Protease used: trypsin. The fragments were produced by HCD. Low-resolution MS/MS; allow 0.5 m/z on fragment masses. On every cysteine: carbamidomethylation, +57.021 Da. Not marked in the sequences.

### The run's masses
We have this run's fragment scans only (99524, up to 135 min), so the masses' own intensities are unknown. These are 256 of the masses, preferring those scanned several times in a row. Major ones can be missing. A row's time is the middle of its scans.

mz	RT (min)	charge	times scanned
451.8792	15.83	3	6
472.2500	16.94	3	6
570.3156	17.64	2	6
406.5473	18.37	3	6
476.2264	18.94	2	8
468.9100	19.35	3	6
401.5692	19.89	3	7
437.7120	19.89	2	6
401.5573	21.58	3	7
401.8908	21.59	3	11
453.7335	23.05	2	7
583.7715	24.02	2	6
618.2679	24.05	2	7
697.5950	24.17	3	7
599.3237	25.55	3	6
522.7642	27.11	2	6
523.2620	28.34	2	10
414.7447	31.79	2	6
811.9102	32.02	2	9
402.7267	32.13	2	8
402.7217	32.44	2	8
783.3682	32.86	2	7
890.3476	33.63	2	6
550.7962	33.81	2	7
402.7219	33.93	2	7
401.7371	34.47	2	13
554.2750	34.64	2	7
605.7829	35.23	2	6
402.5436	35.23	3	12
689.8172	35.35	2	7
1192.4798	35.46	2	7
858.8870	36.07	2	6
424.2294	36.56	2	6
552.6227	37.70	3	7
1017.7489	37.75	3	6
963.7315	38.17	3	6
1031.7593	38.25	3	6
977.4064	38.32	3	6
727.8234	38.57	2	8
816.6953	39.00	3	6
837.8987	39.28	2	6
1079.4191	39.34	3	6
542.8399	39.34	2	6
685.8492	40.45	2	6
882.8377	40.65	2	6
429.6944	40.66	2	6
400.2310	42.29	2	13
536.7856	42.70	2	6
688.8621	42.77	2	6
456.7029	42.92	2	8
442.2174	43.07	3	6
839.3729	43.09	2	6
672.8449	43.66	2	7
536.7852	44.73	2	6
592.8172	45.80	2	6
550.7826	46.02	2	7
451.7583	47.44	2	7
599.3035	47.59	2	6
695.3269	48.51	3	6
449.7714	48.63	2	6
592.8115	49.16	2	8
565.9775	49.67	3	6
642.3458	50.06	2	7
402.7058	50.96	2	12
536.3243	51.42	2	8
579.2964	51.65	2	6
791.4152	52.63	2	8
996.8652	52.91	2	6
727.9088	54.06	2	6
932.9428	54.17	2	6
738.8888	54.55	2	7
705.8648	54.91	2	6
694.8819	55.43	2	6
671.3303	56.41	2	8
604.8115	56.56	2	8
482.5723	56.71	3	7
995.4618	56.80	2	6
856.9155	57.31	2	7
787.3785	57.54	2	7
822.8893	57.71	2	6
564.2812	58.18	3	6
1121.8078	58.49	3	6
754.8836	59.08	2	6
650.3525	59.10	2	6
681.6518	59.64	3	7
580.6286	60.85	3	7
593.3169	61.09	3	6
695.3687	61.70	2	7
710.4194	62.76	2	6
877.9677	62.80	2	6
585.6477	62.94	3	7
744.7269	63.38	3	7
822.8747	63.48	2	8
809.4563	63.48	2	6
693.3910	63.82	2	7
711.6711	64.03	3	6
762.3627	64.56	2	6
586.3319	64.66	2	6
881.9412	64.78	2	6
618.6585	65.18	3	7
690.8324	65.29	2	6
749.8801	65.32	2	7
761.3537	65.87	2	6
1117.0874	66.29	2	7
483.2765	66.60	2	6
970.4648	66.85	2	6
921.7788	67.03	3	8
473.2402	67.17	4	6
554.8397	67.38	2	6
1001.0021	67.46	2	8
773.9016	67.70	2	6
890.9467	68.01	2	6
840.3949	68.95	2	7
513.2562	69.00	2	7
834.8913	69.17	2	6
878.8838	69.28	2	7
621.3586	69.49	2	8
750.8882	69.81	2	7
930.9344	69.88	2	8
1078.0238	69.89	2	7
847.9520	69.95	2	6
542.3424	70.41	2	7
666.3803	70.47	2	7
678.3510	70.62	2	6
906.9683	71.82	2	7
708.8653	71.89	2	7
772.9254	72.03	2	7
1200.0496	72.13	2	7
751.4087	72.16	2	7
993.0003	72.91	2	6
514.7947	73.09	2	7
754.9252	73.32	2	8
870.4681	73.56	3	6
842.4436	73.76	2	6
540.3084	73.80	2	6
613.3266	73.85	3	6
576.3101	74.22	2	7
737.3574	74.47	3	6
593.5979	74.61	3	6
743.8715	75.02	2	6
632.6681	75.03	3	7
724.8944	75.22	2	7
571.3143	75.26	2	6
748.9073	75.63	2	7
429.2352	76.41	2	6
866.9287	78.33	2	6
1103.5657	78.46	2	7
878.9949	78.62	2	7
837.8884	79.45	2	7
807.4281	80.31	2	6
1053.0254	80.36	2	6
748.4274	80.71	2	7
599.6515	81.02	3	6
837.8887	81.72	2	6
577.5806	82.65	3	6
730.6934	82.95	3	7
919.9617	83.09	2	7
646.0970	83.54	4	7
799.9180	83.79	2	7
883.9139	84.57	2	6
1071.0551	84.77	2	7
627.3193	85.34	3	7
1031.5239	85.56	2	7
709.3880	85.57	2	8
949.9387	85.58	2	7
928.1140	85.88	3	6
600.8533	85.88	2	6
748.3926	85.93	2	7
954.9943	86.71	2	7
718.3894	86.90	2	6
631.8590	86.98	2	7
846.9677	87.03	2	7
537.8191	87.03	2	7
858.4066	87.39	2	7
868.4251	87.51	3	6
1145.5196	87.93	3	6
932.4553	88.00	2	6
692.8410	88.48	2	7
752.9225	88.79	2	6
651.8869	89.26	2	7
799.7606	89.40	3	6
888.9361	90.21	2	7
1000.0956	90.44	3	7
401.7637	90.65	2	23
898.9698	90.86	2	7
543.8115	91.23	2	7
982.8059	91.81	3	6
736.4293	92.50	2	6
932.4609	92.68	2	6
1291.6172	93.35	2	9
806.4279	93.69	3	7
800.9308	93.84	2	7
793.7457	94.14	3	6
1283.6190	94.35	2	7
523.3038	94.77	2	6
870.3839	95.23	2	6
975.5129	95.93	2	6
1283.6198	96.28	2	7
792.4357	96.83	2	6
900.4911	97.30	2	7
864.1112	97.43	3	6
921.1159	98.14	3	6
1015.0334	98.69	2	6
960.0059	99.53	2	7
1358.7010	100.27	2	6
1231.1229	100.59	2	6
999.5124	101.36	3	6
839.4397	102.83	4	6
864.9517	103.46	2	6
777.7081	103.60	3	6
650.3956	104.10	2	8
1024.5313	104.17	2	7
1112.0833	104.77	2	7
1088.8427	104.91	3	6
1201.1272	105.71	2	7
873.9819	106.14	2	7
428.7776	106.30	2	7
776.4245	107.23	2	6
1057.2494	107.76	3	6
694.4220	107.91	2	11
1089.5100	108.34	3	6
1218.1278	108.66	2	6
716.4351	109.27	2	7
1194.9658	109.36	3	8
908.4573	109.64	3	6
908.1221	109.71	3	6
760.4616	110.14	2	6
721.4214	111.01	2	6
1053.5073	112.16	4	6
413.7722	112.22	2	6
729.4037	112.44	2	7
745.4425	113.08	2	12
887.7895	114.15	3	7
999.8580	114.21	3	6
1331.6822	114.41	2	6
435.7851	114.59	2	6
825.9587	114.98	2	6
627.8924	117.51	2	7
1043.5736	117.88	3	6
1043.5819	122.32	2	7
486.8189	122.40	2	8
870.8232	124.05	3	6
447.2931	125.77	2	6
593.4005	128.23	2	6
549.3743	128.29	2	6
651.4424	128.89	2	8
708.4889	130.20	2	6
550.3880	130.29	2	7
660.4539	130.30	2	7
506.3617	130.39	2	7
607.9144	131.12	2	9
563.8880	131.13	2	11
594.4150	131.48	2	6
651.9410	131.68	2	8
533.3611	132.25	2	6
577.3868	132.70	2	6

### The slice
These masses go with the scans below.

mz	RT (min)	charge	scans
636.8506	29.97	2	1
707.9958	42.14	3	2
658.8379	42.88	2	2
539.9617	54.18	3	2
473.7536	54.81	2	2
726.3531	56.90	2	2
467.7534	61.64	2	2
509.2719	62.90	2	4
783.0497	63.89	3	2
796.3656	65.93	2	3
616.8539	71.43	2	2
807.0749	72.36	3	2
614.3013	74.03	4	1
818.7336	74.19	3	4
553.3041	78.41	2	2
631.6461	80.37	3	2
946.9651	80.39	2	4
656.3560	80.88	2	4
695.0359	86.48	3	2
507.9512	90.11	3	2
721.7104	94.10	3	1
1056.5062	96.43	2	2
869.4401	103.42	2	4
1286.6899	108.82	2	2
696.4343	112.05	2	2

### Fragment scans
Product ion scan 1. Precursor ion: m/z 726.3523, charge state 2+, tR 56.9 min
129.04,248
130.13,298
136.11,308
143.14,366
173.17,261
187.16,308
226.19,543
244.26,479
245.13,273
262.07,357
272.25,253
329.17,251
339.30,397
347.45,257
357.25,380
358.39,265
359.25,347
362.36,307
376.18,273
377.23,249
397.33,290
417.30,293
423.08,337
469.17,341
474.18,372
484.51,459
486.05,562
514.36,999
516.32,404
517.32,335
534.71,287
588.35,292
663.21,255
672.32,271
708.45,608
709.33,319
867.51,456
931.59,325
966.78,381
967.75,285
Peak labels: y(2) +DK (262.07), y(3) +N (376.18), y(8) (867.51), y(9) +V (966.78), b(2) +EN (244.26), b(3) +L (357.25), b(4) +E (486.05), y(1)-H2O (129.04), y(1)-NH3 (130.13), b(2)-H2O (226.19), b(3)-H2O (339.30), b(4)-NH3 (469.17), a(3) (329.17), Imm-Y (136.11), y(9) isotope (967.75)
Top hit: ENLEVGAYTVNDK, near certain, 99%

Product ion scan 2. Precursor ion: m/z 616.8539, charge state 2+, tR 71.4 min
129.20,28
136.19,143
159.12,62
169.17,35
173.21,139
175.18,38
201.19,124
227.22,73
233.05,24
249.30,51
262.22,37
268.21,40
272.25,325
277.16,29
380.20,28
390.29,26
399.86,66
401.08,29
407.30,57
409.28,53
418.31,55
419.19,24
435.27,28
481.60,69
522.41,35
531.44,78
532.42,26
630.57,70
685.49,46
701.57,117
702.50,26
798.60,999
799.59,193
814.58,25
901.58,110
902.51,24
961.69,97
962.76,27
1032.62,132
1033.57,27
Peak labels: y(1) +R (175.18), y(4) +SGV (418.31), y(5) +I (531.44), y(6) +V (630.57), y(7) +A (701.57), y(8) +P (798.60), y(8)(2+) (399.86), y(9) +Y (961.69), y(9)(2+) (481.60), b(2) +TG (159.12), b(3) +L (272.25), b(4) +Y (435.27), b(5) +P (532.42), b(7) +AV (702.50), b(7)-NH3 (685.49), a(4) (407.30), Imm-Y (136.19), y(8) isotope (799.59), y(9) isotope (962.76)
Top hit: TGLYPAVISGVR, near certain, 99%

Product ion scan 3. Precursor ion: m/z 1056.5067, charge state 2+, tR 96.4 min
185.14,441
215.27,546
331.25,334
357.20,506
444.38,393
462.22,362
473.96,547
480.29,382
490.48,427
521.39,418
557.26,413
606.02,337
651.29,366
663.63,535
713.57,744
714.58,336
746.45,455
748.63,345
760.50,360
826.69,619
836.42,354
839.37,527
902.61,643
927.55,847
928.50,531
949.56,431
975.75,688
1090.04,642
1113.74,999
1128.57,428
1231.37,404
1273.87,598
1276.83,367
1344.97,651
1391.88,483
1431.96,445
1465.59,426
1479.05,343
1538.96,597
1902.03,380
Peak labels: y(6) (713.57), y(7) +I (826.69), y(8) +T (927.55), y(9) +W (1113.74), y(10) +Y (1276.83), y(11) +D (1391.88), y(12) +F (1538.96), y(16)(2+) (949.56), b(2) +DV (215.27), b(8) (836.42), y(6) isotope (714.58), y(8) isotope (928.50)
Top hit: DVGSNTFDYWTINNQPIK, near certain, 99%

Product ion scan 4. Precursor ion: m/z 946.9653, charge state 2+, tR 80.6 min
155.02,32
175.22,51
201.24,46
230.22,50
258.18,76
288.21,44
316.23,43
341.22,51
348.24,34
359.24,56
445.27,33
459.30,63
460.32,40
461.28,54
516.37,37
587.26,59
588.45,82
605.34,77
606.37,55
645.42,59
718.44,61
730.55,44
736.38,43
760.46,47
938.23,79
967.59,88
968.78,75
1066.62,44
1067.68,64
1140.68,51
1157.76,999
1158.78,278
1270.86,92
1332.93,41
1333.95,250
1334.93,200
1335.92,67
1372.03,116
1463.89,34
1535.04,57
Peak labels: y(1) +R (175.22), y(2) +I (288.21), y(4) +VE (516.37), y(6) +ED (760.46), y(10) (1157.76), y(11) +I (1270.86), y(12) +T (1372.03), y(13) +Y (1535.04), b(2) +QE (258.18), b(3) +T (359.24), b(6) +YTI (736.38), y(10)-NH3 (1140.68), b(3)-H2O (341.22), b(5)-H2O (605.34), b(6)-H2O (718.44), a(2) (230.22), parent-H2O(2+) (938.23), y(10) isotope (1158.78)
Top hit: QETYTIPNSVEDVEIR, near certain, 99%

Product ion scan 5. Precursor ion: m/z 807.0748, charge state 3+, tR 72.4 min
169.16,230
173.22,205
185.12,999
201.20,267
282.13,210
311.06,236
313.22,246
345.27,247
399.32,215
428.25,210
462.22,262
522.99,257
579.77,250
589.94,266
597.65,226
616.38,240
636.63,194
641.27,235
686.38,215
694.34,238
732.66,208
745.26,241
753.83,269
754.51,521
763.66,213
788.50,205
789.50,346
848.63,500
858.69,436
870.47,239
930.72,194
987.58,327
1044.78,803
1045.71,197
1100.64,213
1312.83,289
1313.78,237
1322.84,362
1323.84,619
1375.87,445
Peak labels: y(4) (462.22), y(8) (848.63), y(10) +PV (1044.78), y(10)(2+) (522.99), y(23)(3+) (788.50), b(2) +GD (173.22), b(4) +IL (399.32), b(14) (1375.87), y(9)-NH3 (930.72), y(10) isotope (1045.71)
Top hit: GDILVHAEGPNSGQPVTVADLSDK, toss-up, 60%

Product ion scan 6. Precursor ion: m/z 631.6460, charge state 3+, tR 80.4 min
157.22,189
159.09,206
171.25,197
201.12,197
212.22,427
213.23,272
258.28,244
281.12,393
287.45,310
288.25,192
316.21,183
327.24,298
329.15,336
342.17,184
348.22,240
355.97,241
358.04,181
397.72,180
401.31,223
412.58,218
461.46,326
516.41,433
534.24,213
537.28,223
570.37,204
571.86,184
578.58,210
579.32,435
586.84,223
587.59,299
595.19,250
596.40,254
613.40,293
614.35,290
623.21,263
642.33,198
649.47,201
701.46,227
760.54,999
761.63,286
Same neutral mass as scan 4, in a different charge state and at about the same time. Recurring here: scan 4's b(2), y(4) and y(6).
Peak labels: y(4) (516.41), y(6) +ED (760.54), y(10)(2+) (579.32), b(2) +QE (258.28), y(1)-H2O (157.22), y(5)-H2O (613.40), b(3)-NH3 (342.17), b(5) or b(11)-H2O(2+) (623.21), y(6) isotope (761.63)
Top hit: QETYTIPNSVEDVEIR, very likely, 90%

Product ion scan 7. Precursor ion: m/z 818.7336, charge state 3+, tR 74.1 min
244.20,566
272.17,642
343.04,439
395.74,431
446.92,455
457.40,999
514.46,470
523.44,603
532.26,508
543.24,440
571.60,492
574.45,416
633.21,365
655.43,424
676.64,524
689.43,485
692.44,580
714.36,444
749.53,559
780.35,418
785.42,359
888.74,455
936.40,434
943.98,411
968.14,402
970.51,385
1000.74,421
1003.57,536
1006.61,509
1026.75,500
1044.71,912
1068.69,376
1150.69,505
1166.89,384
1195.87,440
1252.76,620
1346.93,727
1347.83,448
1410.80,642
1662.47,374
Peak labels: y(2) +PK (244.20), y(6) (692.44), y(8) +DY (970.51), y(12) (1410.80), b(4) (457.40), b(9) (1044.71), b(10)(2+) +P (571.60)
Top hit: RKGDPLLYTPDEVDYM[+15.9949]DVSPK, very likely, 90%

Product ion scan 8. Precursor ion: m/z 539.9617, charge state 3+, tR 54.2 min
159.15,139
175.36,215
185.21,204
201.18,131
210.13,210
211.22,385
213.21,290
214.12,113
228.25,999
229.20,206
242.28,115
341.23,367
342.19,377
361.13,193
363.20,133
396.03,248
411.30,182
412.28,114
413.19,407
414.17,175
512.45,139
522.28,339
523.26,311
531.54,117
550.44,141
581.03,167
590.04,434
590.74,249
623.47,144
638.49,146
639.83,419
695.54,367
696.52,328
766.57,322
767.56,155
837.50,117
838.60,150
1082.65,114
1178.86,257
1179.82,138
Peak labels: y(1) +R (175.36), y(3) +HV (411.30), y(5) +QV (638.49), y(6) +G (695.54), y(7) +A (766.57), y(8) +A (837.50), y(11) +PDE (1178.86), y(11)(2+) (590.04), y(12)(2+) +V (639.83), b(2) +VQ (228.25), b(3) +I (341.23), y(11)-H2O(2+) (581.03), b(2)-H2O (210.13), b(2)-NH3 (211.22), y(7) isotope (767.56), y(11) isotope (1179.82)
Top hit: VQIVPDEAAGQVHVR, near certain, 99%

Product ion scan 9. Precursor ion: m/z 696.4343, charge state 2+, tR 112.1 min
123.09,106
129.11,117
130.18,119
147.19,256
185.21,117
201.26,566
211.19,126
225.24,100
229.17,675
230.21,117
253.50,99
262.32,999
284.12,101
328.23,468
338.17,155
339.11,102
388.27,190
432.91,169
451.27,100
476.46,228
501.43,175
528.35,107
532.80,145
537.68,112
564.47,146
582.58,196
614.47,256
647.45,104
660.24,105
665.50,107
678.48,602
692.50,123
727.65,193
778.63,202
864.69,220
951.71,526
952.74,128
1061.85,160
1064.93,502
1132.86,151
Peak labels: y(1) +K (147.19), y(4) +GAL (388.27), y(5) +L (501.43), y(6) +L (614.47), y(7) +I (727.65), y(8) +H (864.69), y(8)(2+) (432.91), y(9) +S (951.71), y(9)(2+) (476.46), y(10) +L (1064.93), y(11)(2+) +V (582.58), b(2) +DL (229.17), b(3) +V (328.23), b(5) +LS (528.35), b(6) +H (665.50), b(7) +I (778.63), b(10) +LLG (1061.85), b(11) +A (1132.86), y(1)-H2O (129.11), y(1)-NH3 (130.18), b(2)-H2O (211.19), b(6)-H2O (647.45), a(2) (201.26), y(9) isotope (952.74)
Top hit: DLVLSHILLGALK, near certain, 99%

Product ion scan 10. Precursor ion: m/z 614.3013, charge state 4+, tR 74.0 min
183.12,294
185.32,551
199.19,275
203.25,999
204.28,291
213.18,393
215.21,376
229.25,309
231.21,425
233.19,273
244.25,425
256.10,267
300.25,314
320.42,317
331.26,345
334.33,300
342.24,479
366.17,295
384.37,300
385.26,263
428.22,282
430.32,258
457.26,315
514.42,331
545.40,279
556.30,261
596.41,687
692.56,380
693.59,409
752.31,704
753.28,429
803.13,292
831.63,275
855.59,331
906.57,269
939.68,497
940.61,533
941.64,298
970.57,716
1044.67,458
Same neutral mass as scan 7, in a different charge state and at about the same time. The peaks in common include that scan's b(4), b(9), y(2), y(6) and y(8).
Peak labels: y(2) +PK (244.25), y(3) +S (331.26), y(4) +V (430.32), y(5) +D (545.40), y(6) +M[+15.9949] (692.56), y(7) +Y (855.59), y(7)(2+) (428.22), y(8) +D (970.57), b(3) +RKG (342.24), b(4) +D (457.26), b(4)(2+) (229.25), b(6)(2+) +PL (334.33), b(9) +LYT (1044.67), b(12)(2+) +PDE (693.59)
Top hit: RKGDPLLYTPDEVDYM[+15.9949]DVSPK, near certain, 99%

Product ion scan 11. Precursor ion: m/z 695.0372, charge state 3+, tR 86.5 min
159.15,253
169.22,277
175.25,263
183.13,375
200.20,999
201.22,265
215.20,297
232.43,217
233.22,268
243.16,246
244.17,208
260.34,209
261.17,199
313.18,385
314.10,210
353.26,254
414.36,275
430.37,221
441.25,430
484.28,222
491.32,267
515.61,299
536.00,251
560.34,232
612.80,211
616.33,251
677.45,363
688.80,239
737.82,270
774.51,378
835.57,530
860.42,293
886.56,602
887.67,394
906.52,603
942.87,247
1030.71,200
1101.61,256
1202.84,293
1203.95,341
Peak labels: y(1) +R (175.25), y(5) (560.34), y(7) +HY (860.42), y(9) +GI (1030.71), y(10) +A (1101.61), y(14)(2+) (737.82), y(16)(2+) +PV (835.57), y(18)(2+) +IT (942.87), b(2) +AQ (200.20), b(3) +I (313.18), b(4) +T (414.36), b(13)(2+) (612.80), y(2)-NH3 (215.20), b(2)-NH3 (183.13)
Top hit: AQITPVGTLTAGIHYAQEGR, near certain, 99%

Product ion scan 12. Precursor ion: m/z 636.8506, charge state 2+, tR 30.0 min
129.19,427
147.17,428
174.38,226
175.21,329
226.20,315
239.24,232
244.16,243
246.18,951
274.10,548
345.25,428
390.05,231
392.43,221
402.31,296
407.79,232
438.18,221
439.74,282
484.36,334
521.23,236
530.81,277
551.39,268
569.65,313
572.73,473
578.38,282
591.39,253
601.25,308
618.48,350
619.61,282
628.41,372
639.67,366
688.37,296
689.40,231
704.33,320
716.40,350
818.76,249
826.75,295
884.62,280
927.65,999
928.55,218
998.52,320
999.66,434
Peak labels: y(1) +K (147.17), y(6) (704.33), y(10)(2+) (572.73), b(2) +KP (226.20), b(8) (884.62), b(9) +N (998.52), y(1)-H2O (129.19), b(4)-H2O (438.18), b(5)-H2O (551.39)
Top hit: KPDDLPAFNKK, near certain, 98%

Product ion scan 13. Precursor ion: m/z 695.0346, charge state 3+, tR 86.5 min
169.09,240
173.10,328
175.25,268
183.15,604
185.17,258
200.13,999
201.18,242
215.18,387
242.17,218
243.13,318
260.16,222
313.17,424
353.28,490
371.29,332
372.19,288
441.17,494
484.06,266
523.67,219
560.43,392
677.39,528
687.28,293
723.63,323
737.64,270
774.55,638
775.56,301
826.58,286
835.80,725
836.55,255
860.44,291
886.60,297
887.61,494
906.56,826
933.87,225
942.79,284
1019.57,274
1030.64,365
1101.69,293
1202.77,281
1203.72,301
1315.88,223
Same precursor as scan 11 and at about the same time. Shared peaks include that scan's y(1), y(5), y(7), y(9), y(10), y(14)(2+), y(16)(2+) and y(18)(2+).
Peak labels: y(1) +R (175.25), y(5) (560.43), y(6) +Y (723.63), y(7) +H (860.44), y(9) +GI (1030.64), y(10) +A (1101.69), y(11) +T (1202.77), y(12) +L (1315.88), y(14)(2+) +GT (737.64), y(16)(2+) +PV (835.80), y(18)(2+) +IT (942.79), b(2) +AQ (200.13), b(3) +I (313.17), y(16)-H2O(2+) (826.58), y(18)-H2O(2+) (933.87), b(2)-NH3 (183.15)
Top hit: AQITPVGTLTAGIHYAQEGR, near certain, 99%

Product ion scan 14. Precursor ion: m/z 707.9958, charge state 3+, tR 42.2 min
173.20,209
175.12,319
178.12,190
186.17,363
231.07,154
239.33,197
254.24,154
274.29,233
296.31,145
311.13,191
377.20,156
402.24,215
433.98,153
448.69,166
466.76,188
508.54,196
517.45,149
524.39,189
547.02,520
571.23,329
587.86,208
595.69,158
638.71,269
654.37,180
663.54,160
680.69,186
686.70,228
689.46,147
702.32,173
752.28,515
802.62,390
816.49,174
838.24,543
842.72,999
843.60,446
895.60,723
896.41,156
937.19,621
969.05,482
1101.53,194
Peak labels: y(1) +R (175.12), y(2) +V (274.29), y(6)(2+) (402.24), y(9)(2+) +LEE (587.86), y(12)(2+) +AQE (752.28), y(13)(2+) +T (802.62), y(14)(2+) +A (838.24), y(15)(2+) +D (895.60), y(16)(2+) +M[+15.9949] (969.05), b(2) +GK (186.17), b(11)(2+) (595.69), parent-H2O(3+) (702.32)
Top hit: GKM[+15.9949]DATAQELEEERDEVR, near certain, 99%

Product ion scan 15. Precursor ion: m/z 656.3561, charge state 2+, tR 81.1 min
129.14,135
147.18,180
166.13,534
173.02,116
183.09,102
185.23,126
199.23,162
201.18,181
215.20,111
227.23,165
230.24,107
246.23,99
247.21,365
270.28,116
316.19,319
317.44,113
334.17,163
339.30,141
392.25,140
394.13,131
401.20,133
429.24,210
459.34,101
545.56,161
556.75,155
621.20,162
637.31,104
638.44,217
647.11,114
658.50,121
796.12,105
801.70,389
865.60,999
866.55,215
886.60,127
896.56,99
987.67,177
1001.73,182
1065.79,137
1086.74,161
Peak labels: y(1) +K (147.18), y(7) (865.60), y(9) +SI (1065.79), b(2) +VM[+15.9949] (247.21), b(3) +S (334.17), y(1)-H2O (129.14), b(3)-H2O (316.19), b(4)-H2O (429.24), y(7) isotope (866.55)
Top hit: VM[+15.9949]SIPTM[+15.9949]ILFK, very likely, 90%

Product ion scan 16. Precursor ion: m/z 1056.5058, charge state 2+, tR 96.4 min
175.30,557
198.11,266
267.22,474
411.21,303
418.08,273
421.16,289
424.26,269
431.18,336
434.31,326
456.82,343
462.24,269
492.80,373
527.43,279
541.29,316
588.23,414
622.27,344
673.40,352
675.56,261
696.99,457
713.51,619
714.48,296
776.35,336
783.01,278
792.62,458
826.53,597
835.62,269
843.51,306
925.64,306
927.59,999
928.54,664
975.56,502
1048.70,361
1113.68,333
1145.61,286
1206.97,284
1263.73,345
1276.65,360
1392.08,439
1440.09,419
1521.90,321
Same precursor as scan 3 and at about the same time. The peaks in common include scan 3's y(6), y(7), y(8), y(9) and y(10).
Peak labels: y(6) (713.51), y(7) +I (826.53), y(8) +T (927.59), y(9) +W (1113.68), y(10) +Y (1276.65), b(2)-NH3 (198.11), y(6) isotope (714.48), y(8) isotope (928.54)
Top hit: DVGSNTFDYWTINNQPIK, very likely, 90%

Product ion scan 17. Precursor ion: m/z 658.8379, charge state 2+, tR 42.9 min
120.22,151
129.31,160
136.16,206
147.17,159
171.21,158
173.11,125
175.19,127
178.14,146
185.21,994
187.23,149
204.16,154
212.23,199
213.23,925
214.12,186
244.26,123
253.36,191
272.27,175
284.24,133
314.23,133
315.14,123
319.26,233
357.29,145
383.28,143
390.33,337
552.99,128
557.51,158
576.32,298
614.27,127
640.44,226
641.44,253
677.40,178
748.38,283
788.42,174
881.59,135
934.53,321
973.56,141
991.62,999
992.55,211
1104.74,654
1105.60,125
Peak labels: y(1) +K (147.17), y(2) +G (204.16), y(3) +N[+0.9840] (319.26), y(4) +A (390.33), y(6) +GE (576.32), y(7) +T (677.40), y(8) +A (748.38), y(10) +GE (934.53), y(11) +G (991.62), y(12) +L (1104.74), y(12)(2+) (552.99), b(2) +VL (213.23), b(4) +LG (383.28), b(7) +GEA (640.44), y(2)-NH3 (187.23), y(11)-H2O (973.56), a(2) (185.21), y(11) isotope (992.55), y(12) isotope (1105.60)
Top hit: VLLGGEATGEAN[+0.9840]GK, near certain, 98%

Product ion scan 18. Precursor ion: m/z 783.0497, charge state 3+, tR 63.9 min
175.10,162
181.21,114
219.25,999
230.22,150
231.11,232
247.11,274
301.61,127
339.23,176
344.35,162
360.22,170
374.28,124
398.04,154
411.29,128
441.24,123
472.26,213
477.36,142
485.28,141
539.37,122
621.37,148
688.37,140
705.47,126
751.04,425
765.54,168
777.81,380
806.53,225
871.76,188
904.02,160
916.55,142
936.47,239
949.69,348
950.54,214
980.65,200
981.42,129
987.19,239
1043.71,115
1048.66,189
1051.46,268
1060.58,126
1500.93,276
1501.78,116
Peak labels: y(1) +R (175.10), y(8) (949.69), y(9) +V (1048.66), y(13) (1500.93), y(13)(2+) (751.04), y(15)(2+) +IQ (871.76), y(18)(2+) +ETE (1051.46), b(2) +FV (247.11), b(4) +ET (477.36), a(2) (219.25), a(8) (916.55), y(8) isotope (950.54), y(13) isotope (1501.78)
Top hit: FVETEIQPLNQVGDQEGCKR, very likely, 90%

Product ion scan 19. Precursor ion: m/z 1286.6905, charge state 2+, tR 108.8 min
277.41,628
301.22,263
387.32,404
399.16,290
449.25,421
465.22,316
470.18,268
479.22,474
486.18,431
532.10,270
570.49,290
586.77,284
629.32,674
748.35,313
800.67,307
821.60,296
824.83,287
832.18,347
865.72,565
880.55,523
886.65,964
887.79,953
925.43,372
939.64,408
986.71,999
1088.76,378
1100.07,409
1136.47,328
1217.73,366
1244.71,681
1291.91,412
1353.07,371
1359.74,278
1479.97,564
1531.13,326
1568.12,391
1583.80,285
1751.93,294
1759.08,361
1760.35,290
Peak labels: y(8) (986.71), y(9) +I (1100.07), y(15) (1759.08), b(12) (1359.74)
Top hit: IQTIDEIQSTETLIVLQNPIM[+15.9949]R with an M+1 precursor, likely, 65%

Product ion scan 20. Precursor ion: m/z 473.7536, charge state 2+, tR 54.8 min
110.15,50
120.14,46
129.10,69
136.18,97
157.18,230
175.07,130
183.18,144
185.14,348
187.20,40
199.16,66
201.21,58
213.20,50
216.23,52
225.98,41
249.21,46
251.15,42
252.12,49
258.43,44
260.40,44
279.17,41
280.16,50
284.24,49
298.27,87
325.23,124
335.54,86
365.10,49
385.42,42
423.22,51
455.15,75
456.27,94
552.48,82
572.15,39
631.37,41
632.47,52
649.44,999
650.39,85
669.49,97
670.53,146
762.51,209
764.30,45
Peak labels: y(1) +R (175.07), y(3) +FT (423.22), y(4) +E (552.48), y(5) +P (649.44), y(5)(2+) (325.23), y(6) +L (762.51), b(2) +SP (185.14), b(3) +L (298.27), y(5)-H2O (631.37), y(5)-NH3 (632.47), b(3)-H2O (280.16), a(2) or y(1)-H2O (157.18), Imm-F (120.14), y(5) isotope (650.39)
Top hit: SPLPEFTR, near certain, 99%

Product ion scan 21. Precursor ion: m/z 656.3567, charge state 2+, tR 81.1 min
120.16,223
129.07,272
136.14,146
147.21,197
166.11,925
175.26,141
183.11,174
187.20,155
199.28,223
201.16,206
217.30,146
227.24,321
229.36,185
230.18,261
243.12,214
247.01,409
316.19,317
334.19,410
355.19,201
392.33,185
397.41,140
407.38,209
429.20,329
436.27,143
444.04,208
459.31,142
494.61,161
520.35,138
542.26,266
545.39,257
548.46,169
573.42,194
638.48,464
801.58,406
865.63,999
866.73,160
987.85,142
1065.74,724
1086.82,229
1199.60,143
Same precursor as scan 15 and at about the same time. Recurring here: that scan's b(2), b(3), y(1), y(7) and y(9).
Peak labels: y(1) +K (147.21), y(3) +LF (407.38), y(4) +I (520.35), y(7) +PTM[+15.9949] (865.63), y(9) +SI (1065.74), b(2) +VM[+15.9949] (247.01), b(3) +S (334.19), b(2)-NH3 (230.18), b(3)-H2O (316.19), Imm-F (120.16), y(7) isotope (866.73)
Top hit: VM[+15.9949]SIPTM[+15.9949]ILFK, near certain, 99%

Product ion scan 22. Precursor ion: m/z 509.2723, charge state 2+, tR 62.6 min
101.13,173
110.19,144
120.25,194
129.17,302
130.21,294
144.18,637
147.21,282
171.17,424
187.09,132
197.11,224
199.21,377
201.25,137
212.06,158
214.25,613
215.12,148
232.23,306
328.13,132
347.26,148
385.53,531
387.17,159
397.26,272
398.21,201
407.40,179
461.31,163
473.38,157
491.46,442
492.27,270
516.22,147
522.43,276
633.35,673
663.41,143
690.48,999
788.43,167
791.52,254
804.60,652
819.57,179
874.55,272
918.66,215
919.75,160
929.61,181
Peak labels: y(1) +K (147.21), y(3) +LF (407.40), y(4) +D (522.43), y(6) +PA (690.48), y(7) +N (804.60), y(8) +N (918.66), b(2) +VN (214.25), b(3) +N (328.13), y(1)-H2O (129.17), Imm-F (120.25), y(8) isotope (919.75)
Top hit: VNNPADLFK, near certain, 99%

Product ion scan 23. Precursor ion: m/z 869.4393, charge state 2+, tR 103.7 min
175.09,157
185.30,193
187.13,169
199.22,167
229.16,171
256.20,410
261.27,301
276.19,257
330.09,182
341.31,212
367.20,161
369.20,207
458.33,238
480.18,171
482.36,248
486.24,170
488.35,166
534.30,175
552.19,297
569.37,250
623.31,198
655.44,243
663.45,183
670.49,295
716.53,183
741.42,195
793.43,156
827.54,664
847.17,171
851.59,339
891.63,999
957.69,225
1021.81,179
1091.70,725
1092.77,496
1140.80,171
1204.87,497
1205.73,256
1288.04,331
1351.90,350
Peak labels: y(7) (891.63), y(9) +SL (1091.70), y(10) +I (1204.87), y(11) +F (1351.90), b(3)-H2O (256.20), b(7)-H2O (716.53), y(4) or b(5) (534.30), y(9) isotope (1092.77), y(10) isotope (1205.73)
Top hit: GDTIFISLPM[+15.9949]LTEER, very likely, 90%

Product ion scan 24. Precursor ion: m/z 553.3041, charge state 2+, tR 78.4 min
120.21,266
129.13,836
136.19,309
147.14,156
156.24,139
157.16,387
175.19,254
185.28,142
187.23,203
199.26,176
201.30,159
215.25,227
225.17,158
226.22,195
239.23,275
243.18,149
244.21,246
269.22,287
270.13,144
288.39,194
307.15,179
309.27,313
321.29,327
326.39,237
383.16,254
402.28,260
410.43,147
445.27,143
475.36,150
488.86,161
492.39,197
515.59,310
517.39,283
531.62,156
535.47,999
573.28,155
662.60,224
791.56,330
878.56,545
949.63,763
Peak labels: y(1) +R (175.19), y(2) +L (288.39), y(4) +GG (402.28), y(5) +I (515.59), y(6) +F (662.60), y(7) +E (791.56), y(8) +S (878.56), y(9) +A (949.63), y(9)(2+) (475.36), b(2) +GV (157.16), b(6)-H2O (573.28), a(2) (129.13), Imm-F (120.21)
Top hit: GVASEFIGGLR, near certain, 99%

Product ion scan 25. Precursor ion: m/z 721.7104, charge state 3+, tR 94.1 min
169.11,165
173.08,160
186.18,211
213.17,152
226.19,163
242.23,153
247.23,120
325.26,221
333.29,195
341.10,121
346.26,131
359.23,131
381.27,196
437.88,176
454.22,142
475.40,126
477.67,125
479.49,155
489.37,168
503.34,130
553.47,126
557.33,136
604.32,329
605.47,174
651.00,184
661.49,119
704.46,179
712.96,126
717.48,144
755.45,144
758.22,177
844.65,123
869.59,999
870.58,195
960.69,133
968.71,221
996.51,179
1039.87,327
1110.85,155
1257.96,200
Peak labels: y(3) +EGK (333.29), y(6) +GVD (604.32), y(7) +L (717.48), y(7)(2+) (359.23), y(9) +DK (960.69), y(14)(2+) (758.22), y(18)(2+) (996.51), b(2) +AT (173.08), y(2)-H2O (186.18), b(12)-H2O(2+) (651.00), y(6) isotope (605.47)
Top hit: ATFDDVKDVIVDKLGVDEGK, very likely, 90%

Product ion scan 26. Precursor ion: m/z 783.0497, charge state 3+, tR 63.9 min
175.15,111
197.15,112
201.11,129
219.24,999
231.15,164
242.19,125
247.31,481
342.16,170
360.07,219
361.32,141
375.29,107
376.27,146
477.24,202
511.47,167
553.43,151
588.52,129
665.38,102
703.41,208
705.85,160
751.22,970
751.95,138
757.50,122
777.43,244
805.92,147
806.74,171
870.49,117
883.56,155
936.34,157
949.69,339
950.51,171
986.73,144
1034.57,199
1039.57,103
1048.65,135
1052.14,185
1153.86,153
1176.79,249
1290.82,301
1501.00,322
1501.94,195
The same precursor as scan 18 and at about the same time. Recurring here: that scan's b(2), b(4), y(1), y(8), y(9), y(13) and y(13)(2+).
Peak labels: y(1) +R (175.15), y(8) (949.69), y(9) +V (1048.65), y(10) +Q (1176.79), y(11) +N (1290.82), y(13) +PL (1501.00), y(13)(2+) (751.22), y(16)(2+) +EIQ (936.34), y(17)(2+) +T (986.73), b(2) +FV (247.31), b(3) +E (376.27), b(4) +T (477.24), b(5)-H2O (588.52), b(10)-H2O (1153.86), a(2) (219.24), y(8) isotope (950.51), y(13) isotope (1501.94)
Top hit: FVETEIQPLNQVGDQEGCKR, near certain, 99%

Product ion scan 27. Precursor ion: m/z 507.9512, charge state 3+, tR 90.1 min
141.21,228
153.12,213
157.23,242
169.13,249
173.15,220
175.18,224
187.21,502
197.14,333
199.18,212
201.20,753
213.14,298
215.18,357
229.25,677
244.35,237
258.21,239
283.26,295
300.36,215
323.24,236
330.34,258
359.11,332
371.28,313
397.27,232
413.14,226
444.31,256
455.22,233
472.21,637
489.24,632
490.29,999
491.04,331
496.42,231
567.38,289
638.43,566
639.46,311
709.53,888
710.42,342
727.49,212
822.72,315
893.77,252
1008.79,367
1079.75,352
Peak labels: y(1) +R (175.18), y(3) +AL (359.11), y(4) +H (496.42), y(5) +A (567.38), y(6) +A (638.43), y(7) +A (709.53), y(8) +L (822.72), y(9) +A (893.77), y(10) +D (1008.79), y(11) +A (1079.75), b(2) +VE (229.25), b(3) +T (330.34), y(1)-H2O (157.23), a(2) (201.20), y(6) isotope (639.46), y(7) isotope (710.42)
Top hit: VETLADALAAAHALR, near certain, 99%

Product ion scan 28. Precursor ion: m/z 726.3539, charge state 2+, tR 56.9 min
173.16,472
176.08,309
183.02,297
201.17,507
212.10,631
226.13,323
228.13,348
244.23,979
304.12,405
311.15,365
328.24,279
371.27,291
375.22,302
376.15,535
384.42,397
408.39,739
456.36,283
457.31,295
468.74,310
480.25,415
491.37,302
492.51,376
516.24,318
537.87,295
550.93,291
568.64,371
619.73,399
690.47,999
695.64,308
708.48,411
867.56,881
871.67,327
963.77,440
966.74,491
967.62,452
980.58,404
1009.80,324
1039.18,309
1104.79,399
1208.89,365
The same precursor as scan 1 and at about the same time. Recurring here: that scan's b(2), y(3), y(8) and y(9).
Peak labels: y(3) +NDK (376.15), y(8) (867.56), y(9) +V (966.74), y(11) +LE (1208.89), b(2) +EN (244.23), y(4)-H2O (457.31), b(2)-H2O (226.13)
Top hit: ENLEVGAYTVNDK, very likely, 90%

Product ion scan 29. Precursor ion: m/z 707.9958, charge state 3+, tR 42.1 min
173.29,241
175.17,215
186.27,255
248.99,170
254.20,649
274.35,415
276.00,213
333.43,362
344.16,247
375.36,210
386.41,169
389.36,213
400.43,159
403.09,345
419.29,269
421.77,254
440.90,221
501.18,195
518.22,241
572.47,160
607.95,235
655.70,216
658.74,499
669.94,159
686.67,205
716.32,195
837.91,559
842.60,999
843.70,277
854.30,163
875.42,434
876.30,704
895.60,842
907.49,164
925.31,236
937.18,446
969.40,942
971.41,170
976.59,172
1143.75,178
The same precursor as scan 14 and at about the same time. Recurring here: that scan's b(2), y(1), y(2), y(14)(2+), y(15)(2+) and y(16)(2+).
Peak labels: y(1) +R (175.17), y(2) +V (274.35), y(3) +E (403.09), y(4) +D (518.22), y(14)(2+) (837.91), y(15)(2+) +D (895.60), y(16)(2+) +M[+15.9949] (969.40), b(2) +GK (186.27), b(3) +M[+15.9949] (333.43), b(16)(2+) (925.31), y(3)-NH3 or y(9)-H2O(3+) (386.41), b(5)-H2O or y(4)-NH3 (501.18)
Top hit: GKM[+15.9949]DATAQELEEERDEVR, very likely, 90%

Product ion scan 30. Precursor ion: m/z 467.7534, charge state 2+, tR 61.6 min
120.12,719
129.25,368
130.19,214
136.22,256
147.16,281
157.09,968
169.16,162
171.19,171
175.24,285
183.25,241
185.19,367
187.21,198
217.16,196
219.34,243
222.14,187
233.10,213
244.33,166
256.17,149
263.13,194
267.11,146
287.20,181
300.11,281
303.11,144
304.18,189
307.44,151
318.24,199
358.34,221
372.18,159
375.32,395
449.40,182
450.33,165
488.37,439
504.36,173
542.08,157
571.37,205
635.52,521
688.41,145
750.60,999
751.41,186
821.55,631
Peak labels: none
Top hit: no peptide assigned

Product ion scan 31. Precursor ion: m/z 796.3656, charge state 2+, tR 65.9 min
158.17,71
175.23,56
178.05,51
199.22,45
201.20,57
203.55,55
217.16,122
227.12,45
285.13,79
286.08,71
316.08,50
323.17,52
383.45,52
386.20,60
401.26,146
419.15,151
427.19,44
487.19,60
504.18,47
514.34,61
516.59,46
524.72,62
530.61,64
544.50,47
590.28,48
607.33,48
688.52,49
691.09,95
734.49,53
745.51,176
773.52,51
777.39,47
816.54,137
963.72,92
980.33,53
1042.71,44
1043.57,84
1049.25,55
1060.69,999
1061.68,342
Peak labels: y(1) +R (175.23), y(6) (745.51), y(7) +A (816.54), y(8) +F (963.72), y(9) +P (1060.69), y(12)(2+) +SDL (688.52), b(2) +DT (217.16), b(4) +SD (419.15), y(1)-NH3 (158.17), y(3)-H2O (383.45), y(9)-H2O (1042.71), y(9)-NH3 (1043.57), b(2)-H2O (199.22), b(5)-H2O (514.34), y(3) or b(4)-H2O (401.26), y(9) isotope (1061.68)
Top hit: DTSDLPFASQEPER, near certain, 99%

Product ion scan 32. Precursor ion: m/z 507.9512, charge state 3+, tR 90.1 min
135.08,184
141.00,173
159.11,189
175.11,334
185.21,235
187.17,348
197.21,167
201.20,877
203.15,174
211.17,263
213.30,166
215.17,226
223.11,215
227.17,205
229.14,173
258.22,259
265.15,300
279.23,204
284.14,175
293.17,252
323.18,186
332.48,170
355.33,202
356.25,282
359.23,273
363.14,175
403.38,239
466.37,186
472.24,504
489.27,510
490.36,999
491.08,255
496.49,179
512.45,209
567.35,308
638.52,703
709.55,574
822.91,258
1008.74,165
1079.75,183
Same precursor as scan 27 and at about the same time. Recurring here: scan 27's b(2), y(1), y(3), y(5), y(6), y(7), y(10) and y(11).
Peak labels: y(1) +R (175.11), y(3) +AL (359.23), y(5) +AH (567.35), y(6) +A (638.52), y(7) +A (709.55), y(7)(2+) (355.33), y(10) +DAL (1008.74), y(11) +A (1079.75), b(2) +VE (229.14), b(2)-H2O (211.17), a(2) (201.20)
Top hit: VETLADALAAAHALR, near certain, 99%

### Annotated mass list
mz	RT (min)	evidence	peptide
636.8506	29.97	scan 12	KPDDLPAFNKK
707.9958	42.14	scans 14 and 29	GKM[+15.9949]DATAQELEEERDEVR
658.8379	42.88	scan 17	VLLGGEATGEAN[+0.9840]GK
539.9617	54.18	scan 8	VQIVPDEAAGQVHVR
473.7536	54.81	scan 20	SPLPEFTR
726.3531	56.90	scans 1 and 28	ENLEVGAYTVNDK
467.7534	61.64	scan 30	not assigned
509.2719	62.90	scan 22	VNNPADLFK
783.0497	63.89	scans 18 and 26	FVETEIQPLNQVGDQEGCKR
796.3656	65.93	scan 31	DTSDLPFASQEPER
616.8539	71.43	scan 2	TGLYPAVISGVR
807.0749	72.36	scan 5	GDILVHAEGPNSGQPVTVADLSDK (uncertain)
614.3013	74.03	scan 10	RKGDPLLYTPDEVDYM[+15.9949]DVSPK
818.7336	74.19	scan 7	RKGDPLLYTPDEVDYM[+15.9949]DVSPK
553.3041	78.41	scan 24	GVASEFIGGLR
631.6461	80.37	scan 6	QETYTIPNSVEDVEIR
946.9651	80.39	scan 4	QETYTIPNSVEDVEIR
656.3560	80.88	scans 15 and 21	VM[+15.9949]SIPTM[+15.9949]ILFK
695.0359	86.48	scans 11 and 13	AQITPVGTLTAGIHYAQEGR
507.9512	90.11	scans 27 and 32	VETLADALAAAHALR
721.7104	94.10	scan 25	ATFDDVKDVIVDKLGVDEGK
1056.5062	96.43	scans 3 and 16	DVGSNTFDYWTINNQPIK
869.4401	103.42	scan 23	GDTIFISLPM[+15.9949]LTEER
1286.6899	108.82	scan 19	IQTIDEIQSTETLIVLQNPIM[+15.9949]R with an M+1 precursor (uncertain)
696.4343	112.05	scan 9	DLVLSHILLGALK